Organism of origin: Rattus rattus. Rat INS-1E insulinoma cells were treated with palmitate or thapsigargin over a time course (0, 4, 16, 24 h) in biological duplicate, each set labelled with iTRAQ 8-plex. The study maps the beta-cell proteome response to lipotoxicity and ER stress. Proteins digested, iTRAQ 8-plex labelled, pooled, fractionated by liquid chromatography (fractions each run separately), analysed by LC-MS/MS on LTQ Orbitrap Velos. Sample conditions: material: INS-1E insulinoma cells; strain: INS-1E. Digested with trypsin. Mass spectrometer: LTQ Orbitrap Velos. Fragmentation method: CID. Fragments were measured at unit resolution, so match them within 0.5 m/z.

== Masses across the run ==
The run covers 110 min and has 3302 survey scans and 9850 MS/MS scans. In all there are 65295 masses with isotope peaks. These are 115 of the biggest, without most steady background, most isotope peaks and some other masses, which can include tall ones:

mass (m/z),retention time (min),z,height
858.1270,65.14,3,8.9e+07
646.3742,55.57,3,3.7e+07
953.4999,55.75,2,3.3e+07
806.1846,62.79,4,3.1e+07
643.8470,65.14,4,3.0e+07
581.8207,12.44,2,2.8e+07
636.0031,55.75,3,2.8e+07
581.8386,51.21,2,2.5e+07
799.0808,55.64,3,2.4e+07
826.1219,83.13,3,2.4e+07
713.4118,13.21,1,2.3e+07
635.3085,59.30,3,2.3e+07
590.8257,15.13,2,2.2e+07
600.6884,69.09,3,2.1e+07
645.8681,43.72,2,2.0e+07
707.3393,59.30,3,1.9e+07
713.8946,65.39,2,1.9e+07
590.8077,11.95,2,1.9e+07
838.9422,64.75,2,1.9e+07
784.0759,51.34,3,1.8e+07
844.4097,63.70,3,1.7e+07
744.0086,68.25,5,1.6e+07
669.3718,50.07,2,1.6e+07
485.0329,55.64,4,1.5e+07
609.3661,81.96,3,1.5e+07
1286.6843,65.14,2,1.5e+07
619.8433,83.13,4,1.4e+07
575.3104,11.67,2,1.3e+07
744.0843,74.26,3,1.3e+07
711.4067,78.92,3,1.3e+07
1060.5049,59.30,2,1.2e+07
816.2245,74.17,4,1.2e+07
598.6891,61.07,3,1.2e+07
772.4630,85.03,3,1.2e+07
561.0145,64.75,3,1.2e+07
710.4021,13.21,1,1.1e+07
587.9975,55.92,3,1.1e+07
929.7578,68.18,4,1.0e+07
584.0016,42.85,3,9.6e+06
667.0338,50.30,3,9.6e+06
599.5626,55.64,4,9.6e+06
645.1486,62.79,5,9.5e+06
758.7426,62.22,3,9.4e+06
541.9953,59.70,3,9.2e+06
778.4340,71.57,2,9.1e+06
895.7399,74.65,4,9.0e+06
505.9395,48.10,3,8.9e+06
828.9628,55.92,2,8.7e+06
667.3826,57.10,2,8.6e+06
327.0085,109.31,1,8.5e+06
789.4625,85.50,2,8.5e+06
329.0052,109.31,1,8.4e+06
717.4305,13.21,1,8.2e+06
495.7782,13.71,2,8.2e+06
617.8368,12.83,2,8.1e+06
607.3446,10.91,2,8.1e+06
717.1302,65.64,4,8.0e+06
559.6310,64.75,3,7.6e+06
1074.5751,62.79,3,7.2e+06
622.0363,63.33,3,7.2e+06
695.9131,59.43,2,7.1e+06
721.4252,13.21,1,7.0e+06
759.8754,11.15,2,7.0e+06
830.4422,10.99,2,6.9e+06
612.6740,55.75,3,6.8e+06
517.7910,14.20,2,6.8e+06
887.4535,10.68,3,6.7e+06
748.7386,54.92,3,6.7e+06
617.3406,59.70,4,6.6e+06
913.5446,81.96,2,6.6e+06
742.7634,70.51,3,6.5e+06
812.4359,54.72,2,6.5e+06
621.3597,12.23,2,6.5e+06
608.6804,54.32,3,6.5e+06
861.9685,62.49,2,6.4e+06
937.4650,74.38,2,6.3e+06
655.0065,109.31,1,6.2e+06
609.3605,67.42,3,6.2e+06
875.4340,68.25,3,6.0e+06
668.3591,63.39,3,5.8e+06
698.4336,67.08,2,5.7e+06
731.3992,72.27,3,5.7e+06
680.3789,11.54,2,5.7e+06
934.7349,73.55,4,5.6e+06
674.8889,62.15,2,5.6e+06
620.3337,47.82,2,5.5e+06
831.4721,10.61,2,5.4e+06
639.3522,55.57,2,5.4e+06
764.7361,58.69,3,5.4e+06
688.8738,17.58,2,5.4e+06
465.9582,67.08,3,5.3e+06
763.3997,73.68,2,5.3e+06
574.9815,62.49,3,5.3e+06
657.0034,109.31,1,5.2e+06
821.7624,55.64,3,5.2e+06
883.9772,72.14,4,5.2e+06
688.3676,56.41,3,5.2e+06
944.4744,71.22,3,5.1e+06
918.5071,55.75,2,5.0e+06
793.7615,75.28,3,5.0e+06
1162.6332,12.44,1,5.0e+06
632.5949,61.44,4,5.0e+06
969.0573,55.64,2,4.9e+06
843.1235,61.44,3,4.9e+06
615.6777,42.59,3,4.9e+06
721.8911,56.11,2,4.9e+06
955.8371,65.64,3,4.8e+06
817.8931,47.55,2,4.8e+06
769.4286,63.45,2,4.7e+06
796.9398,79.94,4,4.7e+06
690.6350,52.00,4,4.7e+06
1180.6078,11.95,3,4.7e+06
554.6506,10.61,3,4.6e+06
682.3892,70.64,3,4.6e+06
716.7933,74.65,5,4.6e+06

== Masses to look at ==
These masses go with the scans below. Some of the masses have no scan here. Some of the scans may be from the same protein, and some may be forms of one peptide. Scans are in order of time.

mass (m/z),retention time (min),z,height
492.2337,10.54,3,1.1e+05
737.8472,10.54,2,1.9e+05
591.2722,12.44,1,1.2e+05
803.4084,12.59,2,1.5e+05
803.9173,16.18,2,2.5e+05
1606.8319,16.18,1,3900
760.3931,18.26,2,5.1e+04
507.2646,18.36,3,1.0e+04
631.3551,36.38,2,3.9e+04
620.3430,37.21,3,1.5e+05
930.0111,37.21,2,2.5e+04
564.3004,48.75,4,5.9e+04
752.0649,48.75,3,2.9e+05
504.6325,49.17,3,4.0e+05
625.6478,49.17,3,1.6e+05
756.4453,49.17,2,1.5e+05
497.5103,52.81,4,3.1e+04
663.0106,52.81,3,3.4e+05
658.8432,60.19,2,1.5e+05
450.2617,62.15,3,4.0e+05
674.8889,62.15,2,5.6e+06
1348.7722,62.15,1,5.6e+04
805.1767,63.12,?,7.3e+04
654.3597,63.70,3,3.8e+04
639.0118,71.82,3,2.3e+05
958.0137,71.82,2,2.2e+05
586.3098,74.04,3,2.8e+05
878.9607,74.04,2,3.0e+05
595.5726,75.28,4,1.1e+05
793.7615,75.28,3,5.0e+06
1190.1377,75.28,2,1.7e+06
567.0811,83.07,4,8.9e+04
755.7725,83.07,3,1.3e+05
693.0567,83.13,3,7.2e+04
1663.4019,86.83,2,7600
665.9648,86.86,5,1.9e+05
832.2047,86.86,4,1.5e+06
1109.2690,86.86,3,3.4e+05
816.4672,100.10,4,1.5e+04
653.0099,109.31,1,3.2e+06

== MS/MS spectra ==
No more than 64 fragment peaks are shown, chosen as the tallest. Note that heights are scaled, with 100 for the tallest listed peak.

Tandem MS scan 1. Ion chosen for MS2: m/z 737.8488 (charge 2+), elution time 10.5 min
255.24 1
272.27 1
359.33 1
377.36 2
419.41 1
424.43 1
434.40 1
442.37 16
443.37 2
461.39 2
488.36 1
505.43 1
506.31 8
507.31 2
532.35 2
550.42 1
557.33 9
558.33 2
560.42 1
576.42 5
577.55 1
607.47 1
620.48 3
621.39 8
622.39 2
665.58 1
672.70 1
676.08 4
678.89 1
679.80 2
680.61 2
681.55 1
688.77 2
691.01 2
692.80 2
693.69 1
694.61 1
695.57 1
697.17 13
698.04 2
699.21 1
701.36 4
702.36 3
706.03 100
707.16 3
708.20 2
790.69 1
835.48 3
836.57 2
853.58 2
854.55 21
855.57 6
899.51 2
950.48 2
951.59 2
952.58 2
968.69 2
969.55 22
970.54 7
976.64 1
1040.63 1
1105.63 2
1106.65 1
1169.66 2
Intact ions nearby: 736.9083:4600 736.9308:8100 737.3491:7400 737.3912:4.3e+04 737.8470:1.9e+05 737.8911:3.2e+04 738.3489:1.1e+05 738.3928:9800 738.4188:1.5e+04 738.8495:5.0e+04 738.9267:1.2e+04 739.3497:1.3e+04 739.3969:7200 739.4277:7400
Peptide: [+304.2054]-RDYDDM[+15.9949]SPR
Est. probability: 0.98
Next best: nothing close
Source protein: Heterogeneous nuclear ribonucleoprotein K (Hnrnpk, P61980, Rattus norvegicus)
Annotation: y4 (506.31), y4 isotope (507.31), b2 (576.42), b2 isotope (577.55), y5 (621.39), y5 isotope (622.39), b4 (854.55), b4 isotope (855.57), b5-H2O (951.59), b5 (969.55), b5 isotope (970.54)

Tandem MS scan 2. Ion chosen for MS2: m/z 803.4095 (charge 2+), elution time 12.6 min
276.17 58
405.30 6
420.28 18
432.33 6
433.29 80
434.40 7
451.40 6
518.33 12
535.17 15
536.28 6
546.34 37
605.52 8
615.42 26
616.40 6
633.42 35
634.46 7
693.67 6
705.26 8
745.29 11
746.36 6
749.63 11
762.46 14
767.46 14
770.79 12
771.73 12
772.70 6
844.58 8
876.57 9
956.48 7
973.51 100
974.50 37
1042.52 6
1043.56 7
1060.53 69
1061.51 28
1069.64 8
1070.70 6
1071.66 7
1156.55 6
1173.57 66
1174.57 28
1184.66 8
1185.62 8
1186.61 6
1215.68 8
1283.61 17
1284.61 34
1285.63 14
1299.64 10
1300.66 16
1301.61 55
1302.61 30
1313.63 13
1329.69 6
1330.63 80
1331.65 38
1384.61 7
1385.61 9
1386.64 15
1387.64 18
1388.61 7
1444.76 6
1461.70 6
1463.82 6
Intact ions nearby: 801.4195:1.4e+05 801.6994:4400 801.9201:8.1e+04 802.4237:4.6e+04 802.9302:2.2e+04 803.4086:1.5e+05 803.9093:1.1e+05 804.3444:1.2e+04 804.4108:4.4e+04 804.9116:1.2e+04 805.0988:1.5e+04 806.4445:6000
Peptide: [+304.2054]-QLSPNGGQEDTR
Est. probability: 0.99
Next best: nothing close
Source protein: C-Jun-amino-terminal kinase-interacting protein 3 (Mapk8ip3, E9PSK7, Rattus norvegicus)
Annotation: y2 (276.17), a1 (405.30), b1 (433.29), b1 isotope (434.40), a2 (518.33), b2 (546.34), a3 (605.52), b3-H2O (615.42), b3 (633.42), b3 isotope (634.46), y6 (705.26), y7-NH3 (745.29), y7-NH3 isotope (746.36), y7 (762.46), b5 (844.58), y8 (876.57), y9-NH3 (956.48), y9 (973.51), y9 isotope (974.50), y10-H2O (1042.52), y10-NH3 (1043.56), y10 (1060.53), y10 isotope (1061.51), b8-NH3 (1069.64), b8-NH3 isotope (1070.70), y11-NH3 (1156.55), y11 (1173.57), y11 isotope (1174.57), b9 (1215.68), b10-NH3 (1313.63), b10 (1330.63), b10 isotope (1331.65)

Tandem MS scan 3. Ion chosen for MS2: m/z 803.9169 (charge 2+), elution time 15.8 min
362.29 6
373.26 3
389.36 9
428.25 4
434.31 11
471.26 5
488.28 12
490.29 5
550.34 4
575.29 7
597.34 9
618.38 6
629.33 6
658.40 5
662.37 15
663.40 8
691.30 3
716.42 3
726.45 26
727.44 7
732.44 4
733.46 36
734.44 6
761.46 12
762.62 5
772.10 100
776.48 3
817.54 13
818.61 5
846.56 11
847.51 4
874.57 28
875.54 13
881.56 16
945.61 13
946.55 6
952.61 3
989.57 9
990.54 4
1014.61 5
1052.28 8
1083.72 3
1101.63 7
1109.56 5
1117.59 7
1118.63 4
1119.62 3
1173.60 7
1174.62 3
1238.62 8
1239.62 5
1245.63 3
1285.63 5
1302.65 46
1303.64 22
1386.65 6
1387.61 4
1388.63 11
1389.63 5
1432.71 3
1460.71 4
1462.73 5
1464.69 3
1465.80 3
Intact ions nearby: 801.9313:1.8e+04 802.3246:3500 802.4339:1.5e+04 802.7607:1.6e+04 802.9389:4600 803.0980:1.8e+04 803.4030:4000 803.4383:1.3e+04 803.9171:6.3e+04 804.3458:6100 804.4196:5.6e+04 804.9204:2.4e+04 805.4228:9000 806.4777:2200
Peptide: [+304.2054]-GQQDIVSSPSER
Est. probability: 0.99
Next best: nothing close
Source protein: Condensin complex subunit 2 (Ncaph, A0A8I5ZVL6, Rattus norvegicus)
Annotation: b1 (362.29), y3-H2O (373.26), y4-NH3 (471.26), y4 (488.28), b2 (490.29), y5 (575.29), b3 (618.38), y6 (662.37), y6 isotope (663.40), b4-NH3 (716.42), b4 (733.46), b4 isotope (734.44), y7 (761.46), y7 isotope (762.62), b5 (846.56), b5 isotope (847.51), y8 (874.57), y8 isotope (875.54), b6 (945.61), b6 isotope (946.55), y9 (989.57), y9 isotope (990.54), b7-H2O (1014.61), b8-H2O (1101.63), y10 (1117.59), y10 isotope (1118.63), b8 (1119.62), y11 (1245.63), b11 (1432.71)

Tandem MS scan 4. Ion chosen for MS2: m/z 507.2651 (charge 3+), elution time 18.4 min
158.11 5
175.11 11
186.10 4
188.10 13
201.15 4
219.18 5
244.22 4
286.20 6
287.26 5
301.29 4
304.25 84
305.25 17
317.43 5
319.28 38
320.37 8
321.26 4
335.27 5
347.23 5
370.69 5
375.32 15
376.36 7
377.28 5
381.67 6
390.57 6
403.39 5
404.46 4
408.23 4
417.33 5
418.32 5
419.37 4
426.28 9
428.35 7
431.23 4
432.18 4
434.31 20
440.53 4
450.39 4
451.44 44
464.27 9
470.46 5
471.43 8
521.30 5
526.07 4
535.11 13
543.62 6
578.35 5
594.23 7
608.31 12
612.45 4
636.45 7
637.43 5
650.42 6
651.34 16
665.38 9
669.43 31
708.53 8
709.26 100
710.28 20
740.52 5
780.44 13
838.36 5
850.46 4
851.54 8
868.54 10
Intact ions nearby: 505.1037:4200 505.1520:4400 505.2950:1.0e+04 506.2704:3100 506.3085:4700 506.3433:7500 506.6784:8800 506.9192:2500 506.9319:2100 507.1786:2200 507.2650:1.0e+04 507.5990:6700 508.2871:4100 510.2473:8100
Peptide: [+304.2054]-ESGSDAW[+31.9898]K[+304.2054]
Est. probability: 0.90
Next best: nothing close
Source protein: Alpha-aminoadipic semialdehyde dehydrogenase (Aldh7a1, Q64057, Rattus norvegicus)
Annotation: y2++ (335.27), b6++ (426.28), y4++ (428.35), b1 (434.31), y1 (451.44), b2 (521.30), b7++ or y7-H2O++ (535.11), b3 (578.35), y2-H2O (651.34), b4 (665.38), y2 (669.43), y3 (740.52), b5 (780.44), b6 (851.54)

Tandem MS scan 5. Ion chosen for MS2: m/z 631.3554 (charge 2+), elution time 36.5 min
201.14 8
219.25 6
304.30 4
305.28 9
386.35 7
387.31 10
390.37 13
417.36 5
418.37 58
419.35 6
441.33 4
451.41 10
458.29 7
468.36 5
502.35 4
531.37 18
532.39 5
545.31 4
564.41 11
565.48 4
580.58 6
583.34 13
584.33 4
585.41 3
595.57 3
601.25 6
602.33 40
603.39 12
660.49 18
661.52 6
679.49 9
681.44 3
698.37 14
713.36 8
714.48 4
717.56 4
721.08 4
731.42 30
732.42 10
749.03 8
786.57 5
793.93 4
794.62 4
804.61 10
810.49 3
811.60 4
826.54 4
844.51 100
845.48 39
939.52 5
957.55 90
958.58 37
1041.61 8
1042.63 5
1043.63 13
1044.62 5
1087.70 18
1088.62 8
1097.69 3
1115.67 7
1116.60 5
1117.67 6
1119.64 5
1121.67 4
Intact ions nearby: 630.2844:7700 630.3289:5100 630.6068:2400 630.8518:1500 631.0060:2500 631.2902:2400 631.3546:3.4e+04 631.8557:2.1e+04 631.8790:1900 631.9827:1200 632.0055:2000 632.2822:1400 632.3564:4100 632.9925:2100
Peptide: [+304.2054]-IIEGSPADR
Est. probability: 0.99
Next best: nothing close
Source protein: Membrane-associated guanylate kinase, WW and PDZ domain-containing protein 1 (Magi1, Q4L1J4, Rattus norvegicus)
Annotation: a1 (390.37), b1 (418.37), b1 isotope (419.35), y4-NH3 (441.33), y4 (458.29), b2 (531.37), b2 isotope (532.39), y5 (545.31), y6 (602.33), y6 isotope (603.39), b3 (660.49), b3 isotope (661.52), y7-H2O (713.36), y7-H2O isotope (714.48), b4 (717.56), y7 (731.42), y7 isotope (732.42), b5-H2O (786.57), b5 (804.61), y8-H2O (826.54), y8 (844.51), y8 isotope (845.48), b8 (1087.70), b8 isotope (1088.62)

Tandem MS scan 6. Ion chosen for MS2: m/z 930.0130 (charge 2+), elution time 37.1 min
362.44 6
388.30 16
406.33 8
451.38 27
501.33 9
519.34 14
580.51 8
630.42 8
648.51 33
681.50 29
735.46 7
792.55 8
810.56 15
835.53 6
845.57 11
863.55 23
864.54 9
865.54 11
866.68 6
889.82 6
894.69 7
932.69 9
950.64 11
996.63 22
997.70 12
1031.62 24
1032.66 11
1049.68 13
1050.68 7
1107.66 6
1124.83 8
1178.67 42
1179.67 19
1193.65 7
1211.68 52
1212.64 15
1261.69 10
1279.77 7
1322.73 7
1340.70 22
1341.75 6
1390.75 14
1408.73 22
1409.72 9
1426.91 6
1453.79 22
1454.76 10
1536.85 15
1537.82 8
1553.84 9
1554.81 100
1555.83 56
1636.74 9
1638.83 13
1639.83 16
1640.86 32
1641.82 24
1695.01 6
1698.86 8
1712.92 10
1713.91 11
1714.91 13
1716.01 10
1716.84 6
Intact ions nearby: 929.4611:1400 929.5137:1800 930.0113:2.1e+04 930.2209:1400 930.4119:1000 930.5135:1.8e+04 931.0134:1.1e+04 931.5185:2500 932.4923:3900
Peptide: [+304.2054]-TLESQSVETEK[+304.2054]
Est. probability: 0.99
Next best: nothing close
Source protein: Notchless protein homolog 1 (Nle1, B2GV82, Rattus norvegicus)
Annotation: b1 (406.33), y1 (451.38), b2-H2O (501.33), b2 (519.34), y2 (580.51), b3-H2O (630.42), b3 (648.51), y3 (681.50), b4 (735.46), y4-H2O (792.55), y4 (810.56), a5 (835.53), b5-H2O (845.57), b5 (863.55), b5 isotope (864.54), b6 (950.64), y6 (996.63), y6 isotope (997.70), b7-H2O (1031.62), b7-H2O isotope (1032.66), b7 (1049.68), b7 isotope (1050.68), y7-NH3 (1107.66), b8 (1178.67), b8 isotope (1179.67), y8-H2O (1193.65), y8 (1211.68), y8 isotope (1212.64), b9-H2O (1261.69), b9 (1279.77), y9-H2O (1322.73), y9 (1340.70), y9 isotope (1341.75), b10-H2O (1390.75), b10 (1408.73), b10 isotope (1409.72), y10 (1453.79), y10 isotope (1454.76)

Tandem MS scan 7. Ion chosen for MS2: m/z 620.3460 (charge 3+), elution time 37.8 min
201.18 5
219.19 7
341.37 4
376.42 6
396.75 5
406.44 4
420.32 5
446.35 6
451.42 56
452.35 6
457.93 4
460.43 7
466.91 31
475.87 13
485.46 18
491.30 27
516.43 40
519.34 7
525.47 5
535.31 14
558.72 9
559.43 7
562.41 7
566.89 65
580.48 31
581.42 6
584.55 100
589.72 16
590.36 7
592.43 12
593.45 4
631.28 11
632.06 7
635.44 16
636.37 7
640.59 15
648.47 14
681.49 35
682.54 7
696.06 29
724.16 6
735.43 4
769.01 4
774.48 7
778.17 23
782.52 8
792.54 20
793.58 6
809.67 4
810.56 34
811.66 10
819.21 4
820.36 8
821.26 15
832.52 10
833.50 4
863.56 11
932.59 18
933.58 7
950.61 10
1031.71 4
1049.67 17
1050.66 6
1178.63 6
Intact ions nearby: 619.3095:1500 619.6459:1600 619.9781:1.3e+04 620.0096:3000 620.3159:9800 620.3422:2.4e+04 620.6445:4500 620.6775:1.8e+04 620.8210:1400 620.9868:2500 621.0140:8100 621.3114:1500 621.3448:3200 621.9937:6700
The same neutral mass as scan 6, in a different charge state. Recurring here: scan 6's b5, b6, b7, b8, y1, y2, y3 and y4.
Peptide: [+304.2054]-TLESQSVETEK[+304.2054]
Est. probability: 0.99
Next best: nothing close
Source protein: Notchless protein homolog 1 (Nle1, B2GV82, Rattus norvegicus)
Annotation: y3++ (341.37), b1 (406.44), y5-H2O++ (446.35), y1 (451.42), y1 isotope (452.35), b6-H2O++ (466.91), b6++ (475.87), b7-H2O++ (516.43), b2 (519.34), b7++ (525.47), y2-H2O (562.41), y2 (580.48), y2 isotope (581.42), b8++ (589.72), b9++ (640.59), b3 (648.47), y3 (681.49), y3 isotope (682.54), b10-H2O++ (696.06), b4 (735.43), y4-H2O (792.54), y4 (810.56), y4 isotope (811.66), b5 (863.56), b6-H2O (932.59), b6 (950.61), b7-H2O (1031.71), b7 (1049.67), b7 isotope (1050.66), b8 (1178.63)

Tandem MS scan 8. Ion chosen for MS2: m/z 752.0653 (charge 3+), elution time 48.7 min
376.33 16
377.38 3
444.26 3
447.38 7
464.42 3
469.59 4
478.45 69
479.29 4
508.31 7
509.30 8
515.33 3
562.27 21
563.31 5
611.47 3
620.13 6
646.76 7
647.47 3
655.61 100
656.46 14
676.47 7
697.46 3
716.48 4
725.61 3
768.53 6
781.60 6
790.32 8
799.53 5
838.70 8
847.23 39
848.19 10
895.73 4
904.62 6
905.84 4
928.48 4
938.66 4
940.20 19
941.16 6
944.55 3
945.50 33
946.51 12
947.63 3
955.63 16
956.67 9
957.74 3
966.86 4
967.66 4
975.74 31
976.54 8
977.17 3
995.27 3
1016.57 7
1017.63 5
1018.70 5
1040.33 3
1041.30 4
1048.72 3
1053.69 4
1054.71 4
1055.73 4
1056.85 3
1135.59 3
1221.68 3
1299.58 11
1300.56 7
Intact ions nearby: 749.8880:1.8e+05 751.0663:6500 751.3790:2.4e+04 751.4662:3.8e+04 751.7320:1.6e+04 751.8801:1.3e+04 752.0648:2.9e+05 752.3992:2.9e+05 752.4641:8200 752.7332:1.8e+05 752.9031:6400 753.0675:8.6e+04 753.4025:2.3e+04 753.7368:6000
Peptide: [+304.2054]-AADNGPDAPADGLANRVVAR
Est. probability: 0.90
Next best: nothing close
Source protein: Protein FAM246A-like (LOC120095536, A0A8I6AW96, Rattus norvegicus)
Annotation: b1 (376.33), b1 isotope (377.38), y4 (444.26), b2 (447.38), y9++ (478.45), b3 (562.27), b3 isotope (563.31), y12++ (620.13), y13++ (655.61), b4 (676.47), y6-NH3 (697.46), y7-NH3 (768.53), y17++ (847.23), y18++ (904.62), b7-NH3 (928.48), y9-NH3 (938.66), y19++ (940.20), b7 (945.50), b7 isotope (946.51), y9 (955.63), y9 isotope (956.67), b8 (1016.57), b8 isotope (1017.63), y12-NH3 (1221.68), b11 (1299.58), b11 isotope (1300.56)

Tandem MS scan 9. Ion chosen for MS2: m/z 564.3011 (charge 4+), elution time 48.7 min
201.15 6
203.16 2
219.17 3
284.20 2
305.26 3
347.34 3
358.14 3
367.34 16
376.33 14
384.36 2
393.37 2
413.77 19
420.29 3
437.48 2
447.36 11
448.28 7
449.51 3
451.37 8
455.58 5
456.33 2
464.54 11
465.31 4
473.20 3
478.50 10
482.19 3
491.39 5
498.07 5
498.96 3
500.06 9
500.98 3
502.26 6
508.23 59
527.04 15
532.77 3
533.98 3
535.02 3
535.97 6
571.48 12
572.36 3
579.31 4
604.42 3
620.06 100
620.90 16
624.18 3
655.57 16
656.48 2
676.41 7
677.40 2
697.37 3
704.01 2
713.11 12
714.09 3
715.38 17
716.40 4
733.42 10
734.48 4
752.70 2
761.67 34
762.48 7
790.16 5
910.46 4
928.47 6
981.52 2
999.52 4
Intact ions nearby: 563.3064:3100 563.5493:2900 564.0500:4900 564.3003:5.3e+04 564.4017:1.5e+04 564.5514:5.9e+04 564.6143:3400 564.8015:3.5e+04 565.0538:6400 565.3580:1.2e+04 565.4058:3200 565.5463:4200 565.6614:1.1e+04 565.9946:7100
Same neutral mass as scan 8, in a different charge state and at about the same time. Recurring here: that scan's b1, b2, b4, y9++, y12++ and y13++.
Peptide: [+304.2054]-AADNGPDAPADGLANRVVAR
Est. probability: 0.99
Next best: nothing close
Source protein: Protein FAM246A-like (LOC120095536, A0A8I6AW96, Rattus norvegicus)
Annotation: b5++ (367.34), b1 (376.33), y12+++ (413.77), b2 (447.36), y9++ (478.50), y15+++ (508.23), y10-H2O++ or y16+++ (527.04), y10++ (535.97), y11++ (571.48), y12++ (620.06), y13++ (655.57), b4 (676.41), b4 isotope (677.40), y14++ (713.11), b5-H2O (715.38), b5 (733.42), b5 isotope (734.48), y15++ (761.67), y16++ (790.16), b7-NH3 (928.47), b8-NH3 (999.52)

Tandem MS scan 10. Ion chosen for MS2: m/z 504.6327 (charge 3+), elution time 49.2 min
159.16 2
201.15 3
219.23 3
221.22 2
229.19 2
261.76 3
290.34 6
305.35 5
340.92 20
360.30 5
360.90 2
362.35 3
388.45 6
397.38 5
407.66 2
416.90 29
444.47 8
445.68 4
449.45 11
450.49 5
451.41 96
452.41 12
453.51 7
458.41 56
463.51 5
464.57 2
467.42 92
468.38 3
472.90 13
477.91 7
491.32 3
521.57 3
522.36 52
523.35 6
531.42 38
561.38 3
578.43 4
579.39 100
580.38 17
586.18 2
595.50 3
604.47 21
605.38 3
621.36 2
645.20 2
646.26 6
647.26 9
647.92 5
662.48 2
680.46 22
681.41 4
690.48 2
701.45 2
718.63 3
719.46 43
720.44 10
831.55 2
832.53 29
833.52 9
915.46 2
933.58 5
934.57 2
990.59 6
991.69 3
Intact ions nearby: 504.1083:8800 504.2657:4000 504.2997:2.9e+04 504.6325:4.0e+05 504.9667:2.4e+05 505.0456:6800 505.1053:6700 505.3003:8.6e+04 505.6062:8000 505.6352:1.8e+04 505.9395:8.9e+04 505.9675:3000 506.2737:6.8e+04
Peptide: [+304.2054]-GELDLTGAK[+304.2054]
Est. probability: 0.99
Next best: nothing close
Source protein: General transcription factor IIF subunit 2 (Gtf2f2, Q01750, Rattus norvegicus)
Annotation: y2++ (261.76), y3++ (290.34), y4++ (340.92), b4++ (360.30), b1 (362.35), y5++ (397.38), b5++ (416.90), y1 (451.41), y1 isotope (452.41), b6-H2O++ (458.41), b6++ (467.42), b2 (491.32), y2 (522.36), y2 isotope (523.35), b8++ (531.42), y3-H2O (561.38), y3 (579.39), y3 isotope (580.38), b3 (604.47), b3 isotope (605.38), y4 (680.46), y4 isotope (681.41), b4 (719.46), b4 isotope (720.44), b5 (832.53), b5 isotope (833.52), b6 (933.58), b6 isotope (934.57), b7 (990.59), b7 isotope (991.69)

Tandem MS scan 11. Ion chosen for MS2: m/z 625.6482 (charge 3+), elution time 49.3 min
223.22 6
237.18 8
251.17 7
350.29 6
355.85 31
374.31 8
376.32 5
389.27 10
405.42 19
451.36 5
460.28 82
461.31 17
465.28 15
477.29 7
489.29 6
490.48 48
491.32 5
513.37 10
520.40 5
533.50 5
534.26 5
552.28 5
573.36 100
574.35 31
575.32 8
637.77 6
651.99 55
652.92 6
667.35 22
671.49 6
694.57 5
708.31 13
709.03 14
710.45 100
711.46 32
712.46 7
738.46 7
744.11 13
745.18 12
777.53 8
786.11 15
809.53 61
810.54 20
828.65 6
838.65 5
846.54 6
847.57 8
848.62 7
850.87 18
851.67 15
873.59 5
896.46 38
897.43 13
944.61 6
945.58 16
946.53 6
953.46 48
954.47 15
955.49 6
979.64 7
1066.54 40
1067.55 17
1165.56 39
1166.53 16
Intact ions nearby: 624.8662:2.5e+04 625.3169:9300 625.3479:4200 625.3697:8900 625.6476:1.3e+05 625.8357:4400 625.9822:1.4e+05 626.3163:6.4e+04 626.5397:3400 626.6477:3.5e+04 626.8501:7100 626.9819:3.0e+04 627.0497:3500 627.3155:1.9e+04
Peptide: [+304.2054]-C[+57.0215]SDNDGIVHIAVDR
Est. probability: 0.99
Next best: nothing close
Source protein: Inner nuclear membrane protein Man1 (Lemd3, A0A8I6GK62, Rattus norvegicus)
Annotation: y6++ (355.85), y3 (389.27), y7++ (405.42), y4 (460.28), y4 isotope (461.31), b1 (465.28), y9++ (490.48), b2 (552.28), y5 (573.36), y5 isotope (574.35), b9++ (651.99), b3 (667.35), b10++ (708.31), y6 (710.45), y6 isotope (711.46), b11++ (744.11), y7 (809.53), y7 isotope (810.54), b13++ (850.87), b5 (896.46), b5 isotope (897.43), b6 (953.46), b6 isotope (954.47), y9 (979.64), b7 (1066.54), b7 isotope (1067.55), b8 (1165.56), b8 isotope (1166.53)

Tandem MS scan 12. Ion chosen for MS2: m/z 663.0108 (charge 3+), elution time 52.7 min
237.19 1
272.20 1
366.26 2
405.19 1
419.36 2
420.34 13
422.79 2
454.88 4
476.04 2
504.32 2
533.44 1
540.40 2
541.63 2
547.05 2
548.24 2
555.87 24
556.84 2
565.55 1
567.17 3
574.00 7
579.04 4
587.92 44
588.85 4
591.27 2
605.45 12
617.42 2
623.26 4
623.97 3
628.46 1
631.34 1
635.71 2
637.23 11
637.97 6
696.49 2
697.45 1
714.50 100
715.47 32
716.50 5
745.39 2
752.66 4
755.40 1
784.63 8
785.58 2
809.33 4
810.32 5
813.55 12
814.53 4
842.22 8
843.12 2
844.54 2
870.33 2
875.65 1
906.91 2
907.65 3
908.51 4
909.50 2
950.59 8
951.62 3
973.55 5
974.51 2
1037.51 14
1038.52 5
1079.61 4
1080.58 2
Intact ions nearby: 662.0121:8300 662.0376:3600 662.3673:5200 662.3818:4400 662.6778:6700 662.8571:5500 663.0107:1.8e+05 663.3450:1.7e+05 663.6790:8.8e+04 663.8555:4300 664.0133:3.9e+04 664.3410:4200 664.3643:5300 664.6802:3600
Peptide: [+304.2054]-N[+0.9840]M[+15.9949]QNVEHVPLTLDR
Est. probability: 0.85
Next best: [+304.2054]-NM[+15.9949]QN[+0.9840]VEHVPLTLDR 0.10
Source protein: Proteasome subunit beta type-1 (Psmb1, P18421, Rattus norvegicus)
Annotation, assuming the first: b1 (420.34), y8++ (476.04), y4 (504.32), y9++ (540.40), b7++ (587.92), b8++ (637.23), y6-H2O (696.49), y6-H2O isotope (697.45), y6 (714.50), y6 isotope (715.47), y13++ (784.63), b4 (809.33), y7 (813.55), y7 isotope (814.53), b13++ (906.91), b5 (908.51), b5 isotope (909.50), y8 (950.59), y8 isotope (951.62), b6 (1037.51), b6 isotope (1038.52), y9 (1079.61), y9 isotope (1080.58)

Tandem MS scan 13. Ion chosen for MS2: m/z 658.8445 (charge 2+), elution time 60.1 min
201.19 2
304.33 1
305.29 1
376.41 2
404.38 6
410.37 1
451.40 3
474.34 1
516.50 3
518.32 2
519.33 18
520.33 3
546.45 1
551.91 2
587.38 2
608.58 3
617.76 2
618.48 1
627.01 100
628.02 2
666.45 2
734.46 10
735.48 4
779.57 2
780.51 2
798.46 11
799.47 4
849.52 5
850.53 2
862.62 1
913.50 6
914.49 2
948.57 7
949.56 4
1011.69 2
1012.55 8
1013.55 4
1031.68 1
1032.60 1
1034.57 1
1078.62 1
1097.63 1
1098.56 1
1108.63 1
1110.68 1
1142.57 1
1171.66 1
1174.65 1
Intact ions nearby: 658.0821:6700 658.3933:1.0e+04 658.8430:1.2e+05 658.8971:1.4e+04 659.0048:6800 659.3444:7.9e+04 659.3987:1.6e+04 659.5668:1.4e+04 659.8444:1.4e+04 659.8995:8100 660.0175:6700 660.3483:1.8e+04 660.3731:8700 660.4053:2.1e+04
Peptide: [+304.2054]-VDFLM[+15.9949]SER
Est. probability: 0.99
Next best: nothing close
Source protein: Family with sequence similarity 135, member A (Fam135a, A0A8I5ZQV8, Rattus norvegicus)
Annotation: b1 (404.38), b2 (519.33), b4 (779.57), y6 (798.46), y6 isotope (799.47), y7 (913.50), y7 isotope (914.49)

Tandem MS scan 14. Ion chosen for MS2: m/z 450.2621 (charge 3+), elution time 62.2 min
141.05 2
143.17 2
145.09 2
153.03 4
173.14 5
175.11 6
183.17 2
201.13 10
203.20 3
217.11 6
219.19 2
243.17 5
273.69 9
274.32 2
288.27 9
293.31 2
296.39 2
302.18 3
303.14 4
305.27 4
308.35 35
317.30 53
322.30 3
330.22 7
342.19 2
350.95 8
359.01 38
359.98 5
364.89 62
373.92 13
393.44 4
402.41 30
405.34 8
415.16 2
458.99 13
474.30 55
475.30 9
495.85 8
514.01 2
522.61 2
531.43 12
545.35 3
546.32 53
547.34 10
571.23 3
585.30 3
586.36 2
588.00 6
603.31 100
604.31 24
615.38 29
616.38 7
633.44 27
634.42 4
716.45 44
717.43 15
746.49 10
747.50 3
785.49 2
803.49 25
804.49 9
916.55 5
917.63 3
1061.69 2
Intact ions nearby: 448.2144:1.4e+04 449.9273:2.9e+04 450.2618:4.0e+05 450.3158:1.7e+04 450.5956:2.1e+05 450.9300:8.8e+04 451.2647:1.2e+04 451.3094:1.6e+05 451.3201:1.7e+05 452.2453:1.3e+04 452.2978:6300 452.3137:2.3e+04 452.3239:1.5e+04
Peptide: [+304.2054]-QISLEDALR
Est. probability: 0.99
Next best: nothing close
Source protein: Biliverdin reductase A (Blvra, P46844, Rattus norvegicus)
Annotation: y1 (175.11), b2++ (273.69), y2 (288.27), y5++ (302.18), b3++ (317.30), y6++ (359.01), b4-H2O++ (364.89), b4++ (373.92), y7++ (402.41), a1 (405.34), y8++ (458.99), y4 (474.30), y4 isotope (475.30), b6++ (495.85), b7++ (531.43), b2 (546.32), b2 isotope (547.34), y5-H2O (585.30), y5-H2O isotope (586.36), b8++ (588.00), y5 (603.31), y5 isotope (604.31), b3-H2O (615.38), b3 (633.44), b3 isotope (634.42), y6 (716.45), y6 isotope (717.43), b4 (746.49), b4 isotope (747.50), y7-H2O (785.49), y7 (803.49), y7 isotope (804.49), y8 (916.55), y8 isotope (917.63), b7 (1061.69)

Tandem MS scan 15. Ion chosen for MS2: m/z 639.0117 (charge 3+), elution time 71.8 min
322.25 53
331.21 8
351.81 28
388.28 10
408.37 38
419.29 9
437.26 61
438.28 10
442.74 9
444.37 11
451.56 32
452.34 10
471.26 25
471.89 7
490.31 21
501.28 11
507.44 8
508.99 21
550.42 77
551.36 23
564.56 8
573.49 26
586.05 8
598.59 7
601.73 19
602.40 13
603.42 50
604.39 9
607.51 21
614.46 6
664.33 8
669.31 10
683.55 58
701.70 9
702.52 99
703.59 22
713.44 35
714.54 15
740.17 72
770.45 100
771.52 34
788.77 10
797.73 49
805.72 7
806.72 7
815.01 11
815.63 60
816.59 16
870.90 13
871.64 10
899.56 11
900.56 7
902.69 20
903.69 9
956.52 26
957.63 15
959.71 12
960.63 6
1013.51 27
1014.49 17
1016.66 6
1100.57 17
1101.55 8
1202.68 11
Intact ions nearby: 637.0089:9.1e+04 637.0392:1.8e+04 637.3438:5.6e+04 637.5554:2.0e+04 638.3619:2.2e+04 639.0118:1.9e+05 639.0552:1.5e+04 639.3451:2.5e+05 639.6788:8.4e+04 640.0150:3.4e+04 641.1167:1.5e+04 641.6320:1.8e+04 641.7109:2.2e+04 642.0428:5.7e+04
Peptide: [+304.2054]-NALVLSGGEGYIDFR
Est. probability: 0.99
Next best: nothing close
Source protein: C-Jun-amino-terminal kinase-interacting protein 3 (Mapk8ip3, E9PSK7, Rattus norvegicus)
Annotation: y2 (322.25), b5++ (408.37), b1 (419.29), y3 (437.26), y3 isotope (438.28), b2 (490.31), y9++ (507.44), b8++ (508.99), y4 (550.42), y4 isotope (551.36), b9-H2O++ (564.56), b9++ (573.49), y11-H2O++ (598.59), b3 (603.42), b3 isotope (604.39), y11++ (607.51), b11++ (683.55), b4 (702.52), b4 isotope (703.59), y5 (713.44), y5 isotope (714.54), b12++ (740.17), y6 (770.45), y6 isotope (771.52), b13++ (797.73), b5 (815.63), b5 isotope (816.59), b14++ (870.90), y7 (899.56), y7 isotope (900.56), b6 (902.69), b6 isotope (903.69), y8 (956.52), y8 isotope (957.63), b7 (959.71), b7 isotope (960.63), y9 (1013.51), y9 isotope (1014.49), b8 (1016.66), y10 (1100.57), y10 isotope (1101.55), b10 (1202.68)

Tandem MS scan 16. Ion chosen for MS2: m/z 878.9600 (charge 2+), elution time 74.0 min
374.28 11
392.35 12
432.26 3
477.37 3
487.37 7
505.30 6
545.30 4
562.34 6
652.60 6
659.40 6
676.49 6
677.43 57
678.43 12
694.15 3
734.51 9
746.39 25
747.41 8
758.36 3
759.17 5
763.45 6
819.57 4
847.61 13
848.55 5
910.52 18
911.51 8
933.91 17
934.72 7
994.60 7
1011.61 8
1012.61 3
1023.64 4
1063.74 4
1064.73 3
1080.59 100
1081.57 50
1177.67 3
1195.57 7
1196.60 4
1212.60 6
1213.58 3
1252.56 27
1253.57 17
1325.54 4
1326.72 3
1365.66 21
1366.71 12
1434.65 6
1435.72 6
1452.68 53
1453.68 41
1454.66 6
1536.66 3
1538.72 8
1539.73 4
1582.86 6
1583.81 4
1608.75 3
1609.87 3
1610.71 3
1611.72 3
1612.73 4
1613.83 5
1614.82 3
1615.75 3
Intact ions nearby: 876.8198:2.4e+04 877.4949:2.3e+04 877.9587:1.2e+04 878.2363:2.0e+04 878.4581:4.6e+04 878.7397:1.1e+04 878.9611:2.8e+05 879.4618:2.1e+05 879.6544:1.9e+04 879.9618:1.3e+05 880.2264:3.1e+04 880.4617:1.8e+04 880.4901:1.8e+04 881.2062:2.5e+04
Peptide: [+304.2054]-SLGDGIFW[+31.9898]IQER
Est. probability: 0.90
Next best: nothing close
Source protein: Acyl-coenzyme A thioesterase MBLAC2 (Mblac2, D4A249, Rattus norvegicus)
Annotation: b1 (392.35), y3 (432.26), a2 (477.37), b2-H2O (487.37), b2 (505.30), y4 (545.30), b3 (562.34), b4-H2O (659.40), b4 (677.43), b4 isotope (678.43), b5 (734.51), y5-NH3 (746.39), y5-NH3 isotope (747.41), y5 (763.45), a6 (819.57), b6 (847.61), b6 isotope (848.55), y6 (910.52), y6 isotope (911.51), b7 (994.60), y7 (1023.64), y8 (1080.59), y8 isotope (1081.57), y9-H2O (1177.67), y9 (1195.57), y9 isotope (1196.60), b8 (1212.60), b8 isotope (1213.58), y10 (1252.56), y10 isotope (1253.57), y11 (1365.66), y11 isotope (1366.71), b11 (1582.86), b11 isotope (1583.81)

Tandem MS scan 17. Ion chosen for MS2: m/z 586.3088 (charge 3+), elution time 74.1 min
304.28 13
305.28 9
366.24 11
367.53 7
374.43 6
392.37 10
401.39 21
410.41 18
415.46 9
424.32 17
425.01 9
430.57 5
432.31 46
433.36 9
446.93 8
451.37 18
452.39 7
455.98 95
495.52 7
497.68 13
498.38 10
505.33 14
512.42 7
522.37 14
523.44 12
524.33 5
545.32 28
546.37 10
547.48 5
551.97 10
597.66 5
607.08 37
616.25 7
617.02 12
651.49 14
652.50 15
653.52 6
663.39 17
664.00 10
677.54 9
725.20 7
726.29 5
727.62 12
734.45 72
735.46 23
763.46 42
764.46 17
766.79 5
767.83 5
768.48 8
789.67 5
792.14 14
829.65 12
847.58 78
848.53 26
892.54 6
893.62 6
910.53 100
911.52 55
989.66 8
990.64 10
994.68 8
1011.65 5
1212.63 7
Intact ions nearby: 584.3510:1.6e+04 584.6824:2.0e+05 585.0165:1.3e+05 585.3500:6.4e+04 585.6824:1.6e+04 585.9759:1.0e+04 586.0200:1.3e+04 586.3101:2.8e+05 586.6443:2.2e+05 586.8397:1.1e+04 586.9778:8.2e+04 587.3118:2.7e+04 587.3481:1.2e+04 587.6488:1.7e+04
Same neutral mass as scan 16, at another charge and at about the same time. Recurring here: scan 16's b5, b6, b7, b8, y3, y4, y5 and y6.
Peptide: [+304.2054]-SLGDGIFW[+31.9898]IQER
Est. probability: 0.90
Next best: nothing close
Source protein: Acyl-coenzyme A thioesterase MBLAC2 (Mblac2, D4A249, Rattus norvegicus)
Annotation: y2 (304.28), b1 (392.37), b6-H2O++ (415.46), b6++ (424.32), y3 (432.31), y3 isotope (433.36), y6-H2O++ (446.93), y6++ (455.98), b2 (505.33), y7++ (512.42), y4 (545.32), y4 isotope (546.37), b8++ (607.08), b9++ (663.39), b4 (677.54), b10++ (727.62), b5 (734.45), b5 isotope (735.46), y5 (763.46), y5 isotope (764.46), b11++ (792.14), b6 (847.58), b6 isotope (848.53), y6-H2O (892.54), y6 (910.53), y6 isotope (911.52), b7 (994.68), b8 (1212.63)

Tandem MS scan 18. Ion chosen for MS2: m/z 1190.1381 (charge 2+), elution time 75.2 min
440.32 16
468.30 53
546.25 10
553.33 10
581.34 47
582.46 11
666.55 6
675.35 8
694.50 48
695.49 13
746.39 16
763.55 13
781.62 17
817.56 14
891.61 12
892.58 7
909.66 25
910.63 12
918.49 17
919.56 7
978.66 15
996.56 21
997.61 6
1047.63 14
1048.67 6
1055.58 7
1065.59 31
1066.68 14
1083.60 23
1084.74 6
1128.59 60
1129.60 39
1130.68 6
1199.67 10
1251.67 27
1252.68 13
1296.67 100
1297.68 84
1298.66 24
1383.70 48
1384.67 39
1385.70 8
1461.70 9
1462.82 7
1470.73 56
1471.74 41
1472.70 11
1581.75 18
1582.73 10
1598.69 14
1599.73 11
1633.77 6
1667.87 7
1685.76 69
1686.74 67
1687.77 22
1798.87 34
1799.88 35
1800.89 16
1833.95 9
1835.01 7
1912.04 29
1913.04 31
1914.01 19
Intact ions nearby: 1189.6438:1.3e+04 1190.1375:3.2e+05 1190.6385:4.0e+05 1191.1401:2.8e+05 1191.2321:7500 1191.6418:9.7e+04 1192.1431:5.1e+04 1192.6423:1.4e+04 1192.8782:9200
Peptide: [+304.2054]-YLLSQSSPAPLTAAEEELR
Est. probability: 0.99
Next best: nothing close
Source protein: Twinfilin-1 (Twf1, Q5RJR2, Rattus norvegicus)
Annotation: a1 (440.32), b1 (468.30), y4 (546.25), a2 (553.33), b2 (581.34), b2 isotope (582.46), a3 (666.55), y5 (675.35), b3 (694.50), b3 isotope (695.49), y6 (746.39), b4-H2O (763.55), b4 (781.62), b5-H2O (891.61), b5 (909.66), b5 isotope (910.63), y8 (918.49), y8 isotope (919.56), b6-H2O (978.66), b6 (996.56), b6 isotope (997.61), a7 (1055.58), b7-H2O (1065.59), b7-H2O isotope (1066.68), b7 (1083.60), b7 isotope (1084.74), y10 (1128.59), y10 isotope (1129.60), y11 (1199.67), b9 (1251.67), b9 isotope (1252.68), y12 (1296.67), y12 isotope (1297.68), y13 (1383.70), y13 isotope (1384.67), b11 (1461.70), b11 isotope (1462.82), y14 (1470.73), y14 isotope (1471.74), y15-NH3 (1581.75), y15-NH3 isotope (1582.73), y15 (1598.69), y15 isotope (1599.73), b13 (1633.77), y16-H2O (1667.87), y16 (1685.76), y16 isotope (1686.74), y17 (1798.87), y17 isotope (1799.88), b15 (1833.95), b15 isotope (1835.01), y18 (1912.04), y18 isotope (1913.04)

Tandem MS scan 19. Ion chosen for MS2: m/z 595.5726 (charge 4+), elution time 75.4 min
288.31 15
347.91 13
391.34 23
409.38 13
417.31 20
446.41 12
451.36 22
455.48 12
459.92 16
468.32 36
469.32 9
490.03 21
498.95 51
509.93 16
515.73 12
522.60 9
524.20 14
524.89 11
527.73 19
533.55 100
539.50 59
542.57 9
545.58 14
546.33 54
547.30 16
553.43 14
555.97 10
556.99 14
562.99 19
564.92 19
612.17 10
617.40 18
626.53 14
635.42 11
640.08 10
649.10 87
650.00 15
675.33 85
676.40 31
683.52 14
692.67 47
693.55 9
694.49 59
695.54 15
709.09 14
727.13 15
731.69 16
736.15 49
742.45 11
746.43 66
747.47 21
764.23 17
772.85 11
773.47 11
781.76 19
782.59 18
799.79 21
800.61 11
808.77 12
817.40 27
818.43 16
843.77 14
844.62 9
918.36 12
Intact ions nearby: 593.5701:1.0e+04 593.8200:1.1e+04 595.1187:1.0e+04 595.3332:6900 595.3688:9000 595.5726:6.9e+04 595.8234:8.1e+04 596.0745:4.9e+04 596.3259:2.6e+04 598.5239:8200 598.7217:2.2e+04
Same neutral mass as scan 18, at another charge and at about the same time. The peaks in common include scan 18's b1, b3, y4, y5 and y6.
Peptide: [+304.2054]-YLLSQSSPAPLTAAEEELR
Est. probability: 0.99
Next best: nothing close
Source protein: Twinfilin-1 (Twf1, Q5RJR2, Rattus norvegicus)
Annotation: y2 (288.31), y3 (417.31), b1 (468.32), b1 isotope (469.32), b6++ (498.95), y4 (546.33), y4 isotope (547.30), a2 (553.43), y10++ (564.92), b9++ (626.53), y12++ (649.10), y5 (675.33), y5 isotope (676.40), y13++ (692.67), b3 (694.49), b3 isotope (695.54), b11++ (731.69), y14++ (736.15), y6 (746.43), y6 isotope (747.47), y7 (817.40), y7 isotope (818.43)

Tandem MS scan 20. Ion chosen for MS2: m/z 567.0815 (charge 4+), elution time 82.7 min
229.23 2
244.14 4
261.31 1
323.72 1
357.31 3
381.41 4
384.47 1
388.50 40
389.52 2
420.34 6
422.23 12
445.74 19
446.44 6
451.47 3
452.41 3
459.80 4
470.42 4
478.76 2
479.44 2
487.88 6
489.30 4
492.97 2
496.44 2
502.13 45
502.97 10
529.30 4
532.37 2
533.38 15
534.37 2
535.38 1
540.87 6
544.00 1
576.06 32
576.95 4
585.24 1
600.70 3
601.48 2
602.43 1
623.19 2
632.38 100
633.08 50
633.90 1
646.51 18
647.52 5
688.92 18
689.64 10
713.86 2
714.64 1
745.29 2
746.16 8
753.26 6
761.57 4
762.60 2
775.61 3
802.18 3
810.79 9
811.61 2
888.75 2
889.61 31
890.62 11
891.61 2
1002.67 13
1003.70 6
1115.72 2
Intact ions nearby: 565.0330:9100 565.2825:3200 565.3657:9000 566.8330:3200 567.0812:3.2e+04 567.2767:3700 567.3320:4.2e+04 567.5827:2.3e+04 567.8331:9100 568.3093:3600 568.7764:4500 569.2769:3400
Peptide: [+304.2054]-DLLDQILM[+15.9949]LDPAK[+304.2054]R
Est. probability: 0.99
Next best: nothing close
Source protein: Serine/threonine-protein kinase PRP4 homolog (Prp4k, Q5RKH1, Rattus norvegicus)
Annotation: y4++ (388.50), b1 (420.34), y8+++ (422.23), y5++ or b5++ (445.74), b2 (533.38), b2 isotope (534.37), y7++ (576.06), b3 (646.51), b3 isotope (647.52), b10++ (746.16), y10++ (753.26), b4 (761.57), b4 isotope (762.60), y4 (775.61), y11++ (810.79), b5 (889.61), y5 (890.62), y5 isotope (891.61), b6 (1002.67), b7 (1115.72)

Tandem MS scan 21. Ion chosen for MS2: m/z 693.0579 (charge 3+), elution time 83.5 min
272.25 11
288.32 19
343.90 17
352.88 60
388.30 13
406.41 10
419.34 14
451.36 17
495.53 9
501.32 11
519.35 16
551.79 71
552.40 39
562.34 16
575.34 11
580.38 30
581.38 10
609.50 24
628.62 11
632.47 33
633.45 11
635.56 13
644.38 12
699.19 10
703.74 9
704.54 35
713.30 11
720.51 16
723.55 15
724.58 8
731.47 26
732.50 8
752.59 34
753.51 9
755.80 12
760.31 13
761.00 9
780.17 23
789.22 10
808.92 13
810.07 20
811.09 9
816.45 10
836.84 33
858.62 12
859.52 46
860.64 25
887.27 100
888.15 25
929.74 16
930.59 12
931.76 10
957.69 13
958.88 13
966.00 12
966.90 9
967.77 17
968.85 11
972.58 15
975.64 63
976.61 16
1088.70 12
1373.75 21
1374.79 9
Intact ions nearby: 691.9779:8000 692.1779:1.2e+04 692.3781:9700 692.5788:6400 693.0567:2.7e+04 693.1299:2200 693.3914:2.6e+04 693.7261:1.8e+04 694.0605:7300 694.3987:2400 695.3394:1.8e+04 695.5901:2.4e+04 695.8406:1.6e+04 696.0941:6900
Peptide: [+304.2054]-TLLVEDILGDERFPR
Est. probability: 0.99
Next best: nothing close
Source protein: cAMP and cAMP-inhibited cGMP 3',5'-cyclic phosphodiesterase 10A (Pde10a, Q9QYJ6, Rattus norvegicus)
Annotation: y2 (272.25), y4++ (288.32), y5++ (352.88), b1 (406.41), y3 (419.34), y8++ (495.53), b2-H2O (501.32), b2 (519.35), y9++ (551.79), y4 (575.34), y10++ (609.50), b3 (632.47), b3 isotope (633.45), y5 (704.54), y12++ (723.55), b4 (731.47), b4 isotope (732.50), y13++ (780.17), y14++ (836.84), b6-H2O (957.69), b6 (975.64), b6 isotope (976.61), b7 (1088.70), b10 (1373.75), b10 isotope (1374.79)

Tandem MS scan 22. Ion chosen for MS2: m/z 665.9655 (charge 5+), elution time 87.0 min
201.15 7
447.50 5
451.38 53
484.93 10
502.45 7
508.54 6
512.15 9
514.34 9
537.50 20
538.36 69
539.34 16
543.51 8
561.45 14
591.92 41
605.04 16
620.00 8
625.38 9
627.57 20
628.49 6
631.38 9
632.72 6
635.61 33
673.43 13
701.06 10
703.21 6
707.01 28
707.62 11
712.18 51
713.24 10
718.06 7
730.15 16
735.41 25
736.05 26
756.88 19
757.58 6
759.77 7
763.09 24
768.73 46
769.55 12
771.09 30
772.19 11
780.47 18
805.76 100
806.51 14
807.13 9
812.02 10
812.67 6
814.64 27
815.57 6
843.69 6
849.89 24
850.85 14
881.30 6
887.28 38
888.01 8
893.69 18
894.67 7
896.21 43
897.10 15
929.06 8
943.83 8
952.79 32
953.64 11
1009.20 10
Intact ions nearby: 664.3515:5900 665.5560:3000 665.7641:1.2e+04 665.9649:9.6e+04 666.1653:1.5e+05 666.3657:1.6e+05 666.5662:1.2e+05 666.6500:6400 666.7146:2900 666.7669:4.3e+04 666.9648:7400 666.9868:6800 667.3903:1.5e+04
Peptide: [+304.2054]-EAVVHGLNESEASYLITSVELLESK[+304.2054]
Est. probability: 0.99
Next best: nothing close
Source protein: Long-chain-fatty-acid--CoA ligase 4 (Acsl4, O35547, Rattus norvegicus)
Annotation: y5++ (447.50), y1 (451.38), y2 (538.36), y2 isotope (539.34), y7++ (561.45), y8++ (605.04), b9++ (627.57), y10++ (712.18), b11++ (735.41), y11++ (768.73), b12++ (771.09), y4 (780.47), b13++ (814.64), y12++ (849.89), y5 or y13++ (893.69), b14++ (896.21), y14++ (929.06), b15++ (952.79), b16++ (1009.20)

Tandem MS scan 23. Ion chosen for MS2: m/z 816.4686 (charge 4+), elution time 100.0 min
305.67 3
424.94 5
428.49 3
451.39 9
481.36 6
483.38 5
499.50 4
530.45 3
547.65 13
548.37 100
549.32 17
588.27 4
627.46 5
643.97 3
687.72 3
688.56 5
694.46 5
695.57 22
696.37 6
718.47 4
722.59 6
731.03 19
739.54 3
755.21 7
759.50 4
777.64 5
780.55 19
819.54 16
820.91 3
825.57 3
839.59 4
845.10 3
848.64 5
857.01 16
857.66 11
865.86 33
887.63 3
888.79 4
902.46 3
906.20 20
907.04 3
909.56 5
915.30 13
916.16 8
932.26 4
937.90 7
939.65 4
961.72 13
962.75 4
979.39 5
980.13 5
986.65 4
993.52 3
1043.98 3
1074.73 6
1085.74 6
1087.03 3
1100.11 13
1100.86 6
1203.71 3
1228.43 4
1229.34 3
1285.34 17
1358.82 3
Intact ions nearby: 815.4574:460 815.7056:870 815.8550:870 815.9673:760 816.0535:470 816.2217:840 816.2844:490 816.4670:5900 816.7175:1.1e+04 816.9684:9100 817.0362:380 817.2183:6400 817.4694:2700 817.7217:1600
Peptide: [+304.2054]-GAGSSIAILEQEVAVVEQIQQLFPK[+304.2054]
Est. probability: 0.90
Next best: nothing close
Source protein: Alpha-L-iduronidase (Idua, D3ZE16, Rattus norvegicus)
Annotation: y1 (451.39), y2-H2O (530.45), y2 (548.37), y2 isotope (549.32), y3 (695.57), y3 isotope (696.37), b12++ (731.03), b6-H2O (759.50), b6 (777.64), b13++ (780.55), b7 (848.64), b15++ (865.86), b16-H2O++ (906.20), b16++ (915.30), b8 (961.72), b8 isotope (962.75), b9 (1074.73), b19++ (1100.11), b10 (1203.71), b21++ (1228.43)

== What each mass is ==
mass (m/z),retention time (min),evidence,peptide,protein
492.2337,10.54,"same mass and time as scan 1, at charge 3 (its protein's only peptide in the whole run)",[+304.2054]-RDYDDM[+15.9949]SPR,Hnrnpk (rests on one peptide)
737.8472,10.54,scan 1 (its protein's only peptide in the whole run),[+304.2054]-RDYDDM[+15.9949]SPR,Hnrnpk (rests on one peptide)
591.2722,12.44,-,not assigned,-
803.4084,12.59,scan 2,[+304.2054]-QLSPNGGQEDTR,Mapk8ip3
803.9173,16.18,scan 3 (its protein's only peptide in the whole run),[+304.2054]-GQQDIVSSPSER,Ncaph (rests on one peptide)
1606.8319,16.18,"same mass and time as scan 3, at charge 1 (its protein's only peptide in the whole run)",[+304.2054]-GQQDIVSSPSER,Ncaph (rests on one peptide)
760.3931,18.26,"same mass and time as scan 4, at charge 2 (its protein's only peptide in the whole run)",[+304.2054]-ESGSDAW[+31.9898]K[+304.2054],Aldh7a1 (rests on one peptide)
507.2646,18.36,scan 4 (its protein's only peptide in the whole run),[+304.2054]-ESGSDAW[+31.9898]K[+304.2054],Aldh7a1 (rests on one peptide)
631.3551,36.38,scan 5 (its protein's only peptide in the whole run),[+304.2054]-IIEGSPADR,Magi1 (rests on one peptide)
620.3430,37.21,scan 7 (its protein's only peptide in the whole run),[+304.2054]-TLESQSVETEK[+304.2054],Nle1 (rests on one peptide)
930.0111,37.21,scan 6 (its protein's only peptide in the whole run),[+304.2054]-TLESQSVETEK[+304.2054],Nle1 (rests on one peptide)
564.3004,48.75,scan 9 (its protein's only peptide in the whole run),[+304.2054]-AADNGPDAPADGLANRVVAR,Protein FAM246A-like (A0A8I6AW96) (rests on one peptide)
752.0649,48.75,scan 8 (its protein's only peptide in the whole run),[+304.2054]-AADNGPDAPADGLANRVVAR,Protein FAM246A-like (A0A8I6AW96) (rests on one peptide)
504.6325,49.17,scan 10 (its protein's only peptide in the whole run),[+304.2054]-GELDLTGAK[+304.2054],Gtf2f2 (rests on one peptide)
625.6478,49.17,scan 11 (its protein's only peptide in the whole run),[+304.2054]-C[+57.0215]SDNDGIVHIAVDR,Lemd3 (rests on one peptide)
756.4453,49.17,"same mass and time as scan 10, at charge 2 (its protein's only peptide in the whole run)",[+304.2054]-GELDLTGAK[+304.2054],Gtf2f2 (rests on one peptide)
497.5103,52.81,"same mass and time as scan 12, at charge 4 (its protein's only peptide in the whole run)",[+304.2054]-N[+0.9840]M[+15.9949]QNVEHVPLTLDR (site uncertain),Psmb1 (rests on one peptide)
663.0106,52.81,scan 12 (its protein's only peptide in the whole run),[+304.2054]-N[+0.9840]M[+15.9949]QNVEHVPLTLDR (site uncertain),Psmb1 (rests on one peptide)
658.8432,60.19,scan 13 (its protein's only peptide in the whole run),[+304.2054]-VDFLM[+15.9949]SER,Fam135a (rests on one peptide)
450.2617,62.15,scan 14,[+304.2054]-QISLEDALR,Blvra
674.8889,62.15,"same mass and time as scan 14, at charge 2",[+304.2054]-QISLEDALR,Blvra
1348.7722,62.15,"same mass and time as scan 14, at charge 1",[+304.2054]-QISLEDALR,Blvra
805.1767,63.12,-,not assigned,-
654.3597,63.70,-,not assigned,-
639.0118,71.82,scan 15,[+304.2054]-NALVLSGGEGYIDFR,Mapk8ip3
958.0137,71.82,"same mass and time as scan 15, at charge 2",[+304.2054]-NALVLSGGEGYIDFR,Mapk8ip3
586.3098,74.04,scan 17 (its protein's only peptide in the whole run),[+304.2054]-SLGDGIFW[+31.9898]IQER,Mblac2 (rests on one peptide)
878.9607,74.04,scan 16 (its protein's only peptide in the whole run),[+304.2054]-SLGDGIFW[+31.9898]IQER,Mblac2 (rests on one peptide)
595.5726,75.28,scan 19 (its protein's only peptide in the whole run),[+304.2054]-YLLSQSSPAPLTAAEEELR,Twf1 (rests on one peptide)
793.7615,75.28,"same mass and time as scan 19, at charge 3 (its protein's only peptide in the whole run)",[+304.2054]-YLLSQSSPAPLTAAEEELR,Twf1 (rests on one peptide)
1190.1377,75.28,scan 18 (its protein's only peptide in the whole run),[+304.2054]-YLLSQSSPAPLTAAEEELR,Twf1 (rests on one peptide)
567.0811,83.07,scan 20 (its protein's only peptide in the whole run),[+304.2054]-DLLDQILM[+15.9949]LDPAK[+304.2054]R,Prp4k (rests on one peptide)
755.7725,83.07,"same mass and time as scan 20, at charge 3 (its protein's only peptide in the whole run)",[+304.2054]-DLLDQILM[+15.9949]LDPAK[+304.2054]R,Prp4k (rests on one peptide)
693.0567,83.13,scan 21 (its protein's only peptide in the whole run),[+304.2054]-TLLVEDILGDERFPR,Pde10a (rests on one peptide)
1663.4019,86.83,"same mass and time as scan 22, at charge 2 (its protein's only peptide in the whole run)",[+304.2054]-EAVVHGLNESEASYLITSVELLESK[+304.2054],Acsl4 (rests on one peptide)
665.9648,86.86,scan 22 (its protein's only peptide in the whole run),[+304.2054]-EAVVHGLNESEASYLITSVELLESK[+304.2054],Acsl4 (rests on one peptide)
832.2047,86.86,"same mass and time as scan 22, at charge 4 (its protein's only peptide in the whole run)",[+304.2054]-EAVVHGLNESEASYLITSVELLESK[+304.2054],Acsl4 (rests on one peptide)
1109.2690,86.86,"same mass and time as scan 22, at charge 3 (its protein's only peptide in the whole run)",[+304.2054]-EAVVHGLNESEASYLITSVELLESK[+304.2054],Acsl4 (rests on one peptide)
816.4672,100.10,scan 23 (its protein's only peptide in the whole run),[+304.2054]-GAGSSIAILEQEVAVVEQIQQLFPK[+304.2054],Idua (rests on one peptide)
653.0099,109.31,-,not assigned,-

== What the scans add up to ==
- Scans 2 and 15: 2 peptides of C-Jun-amino-terminal kinase-interacting protein 3 (Mapk8ip3, E9PSK7, Rattus norvegicus). These scans cover residues 660-671 and 1267-1281 of its 1322 residues.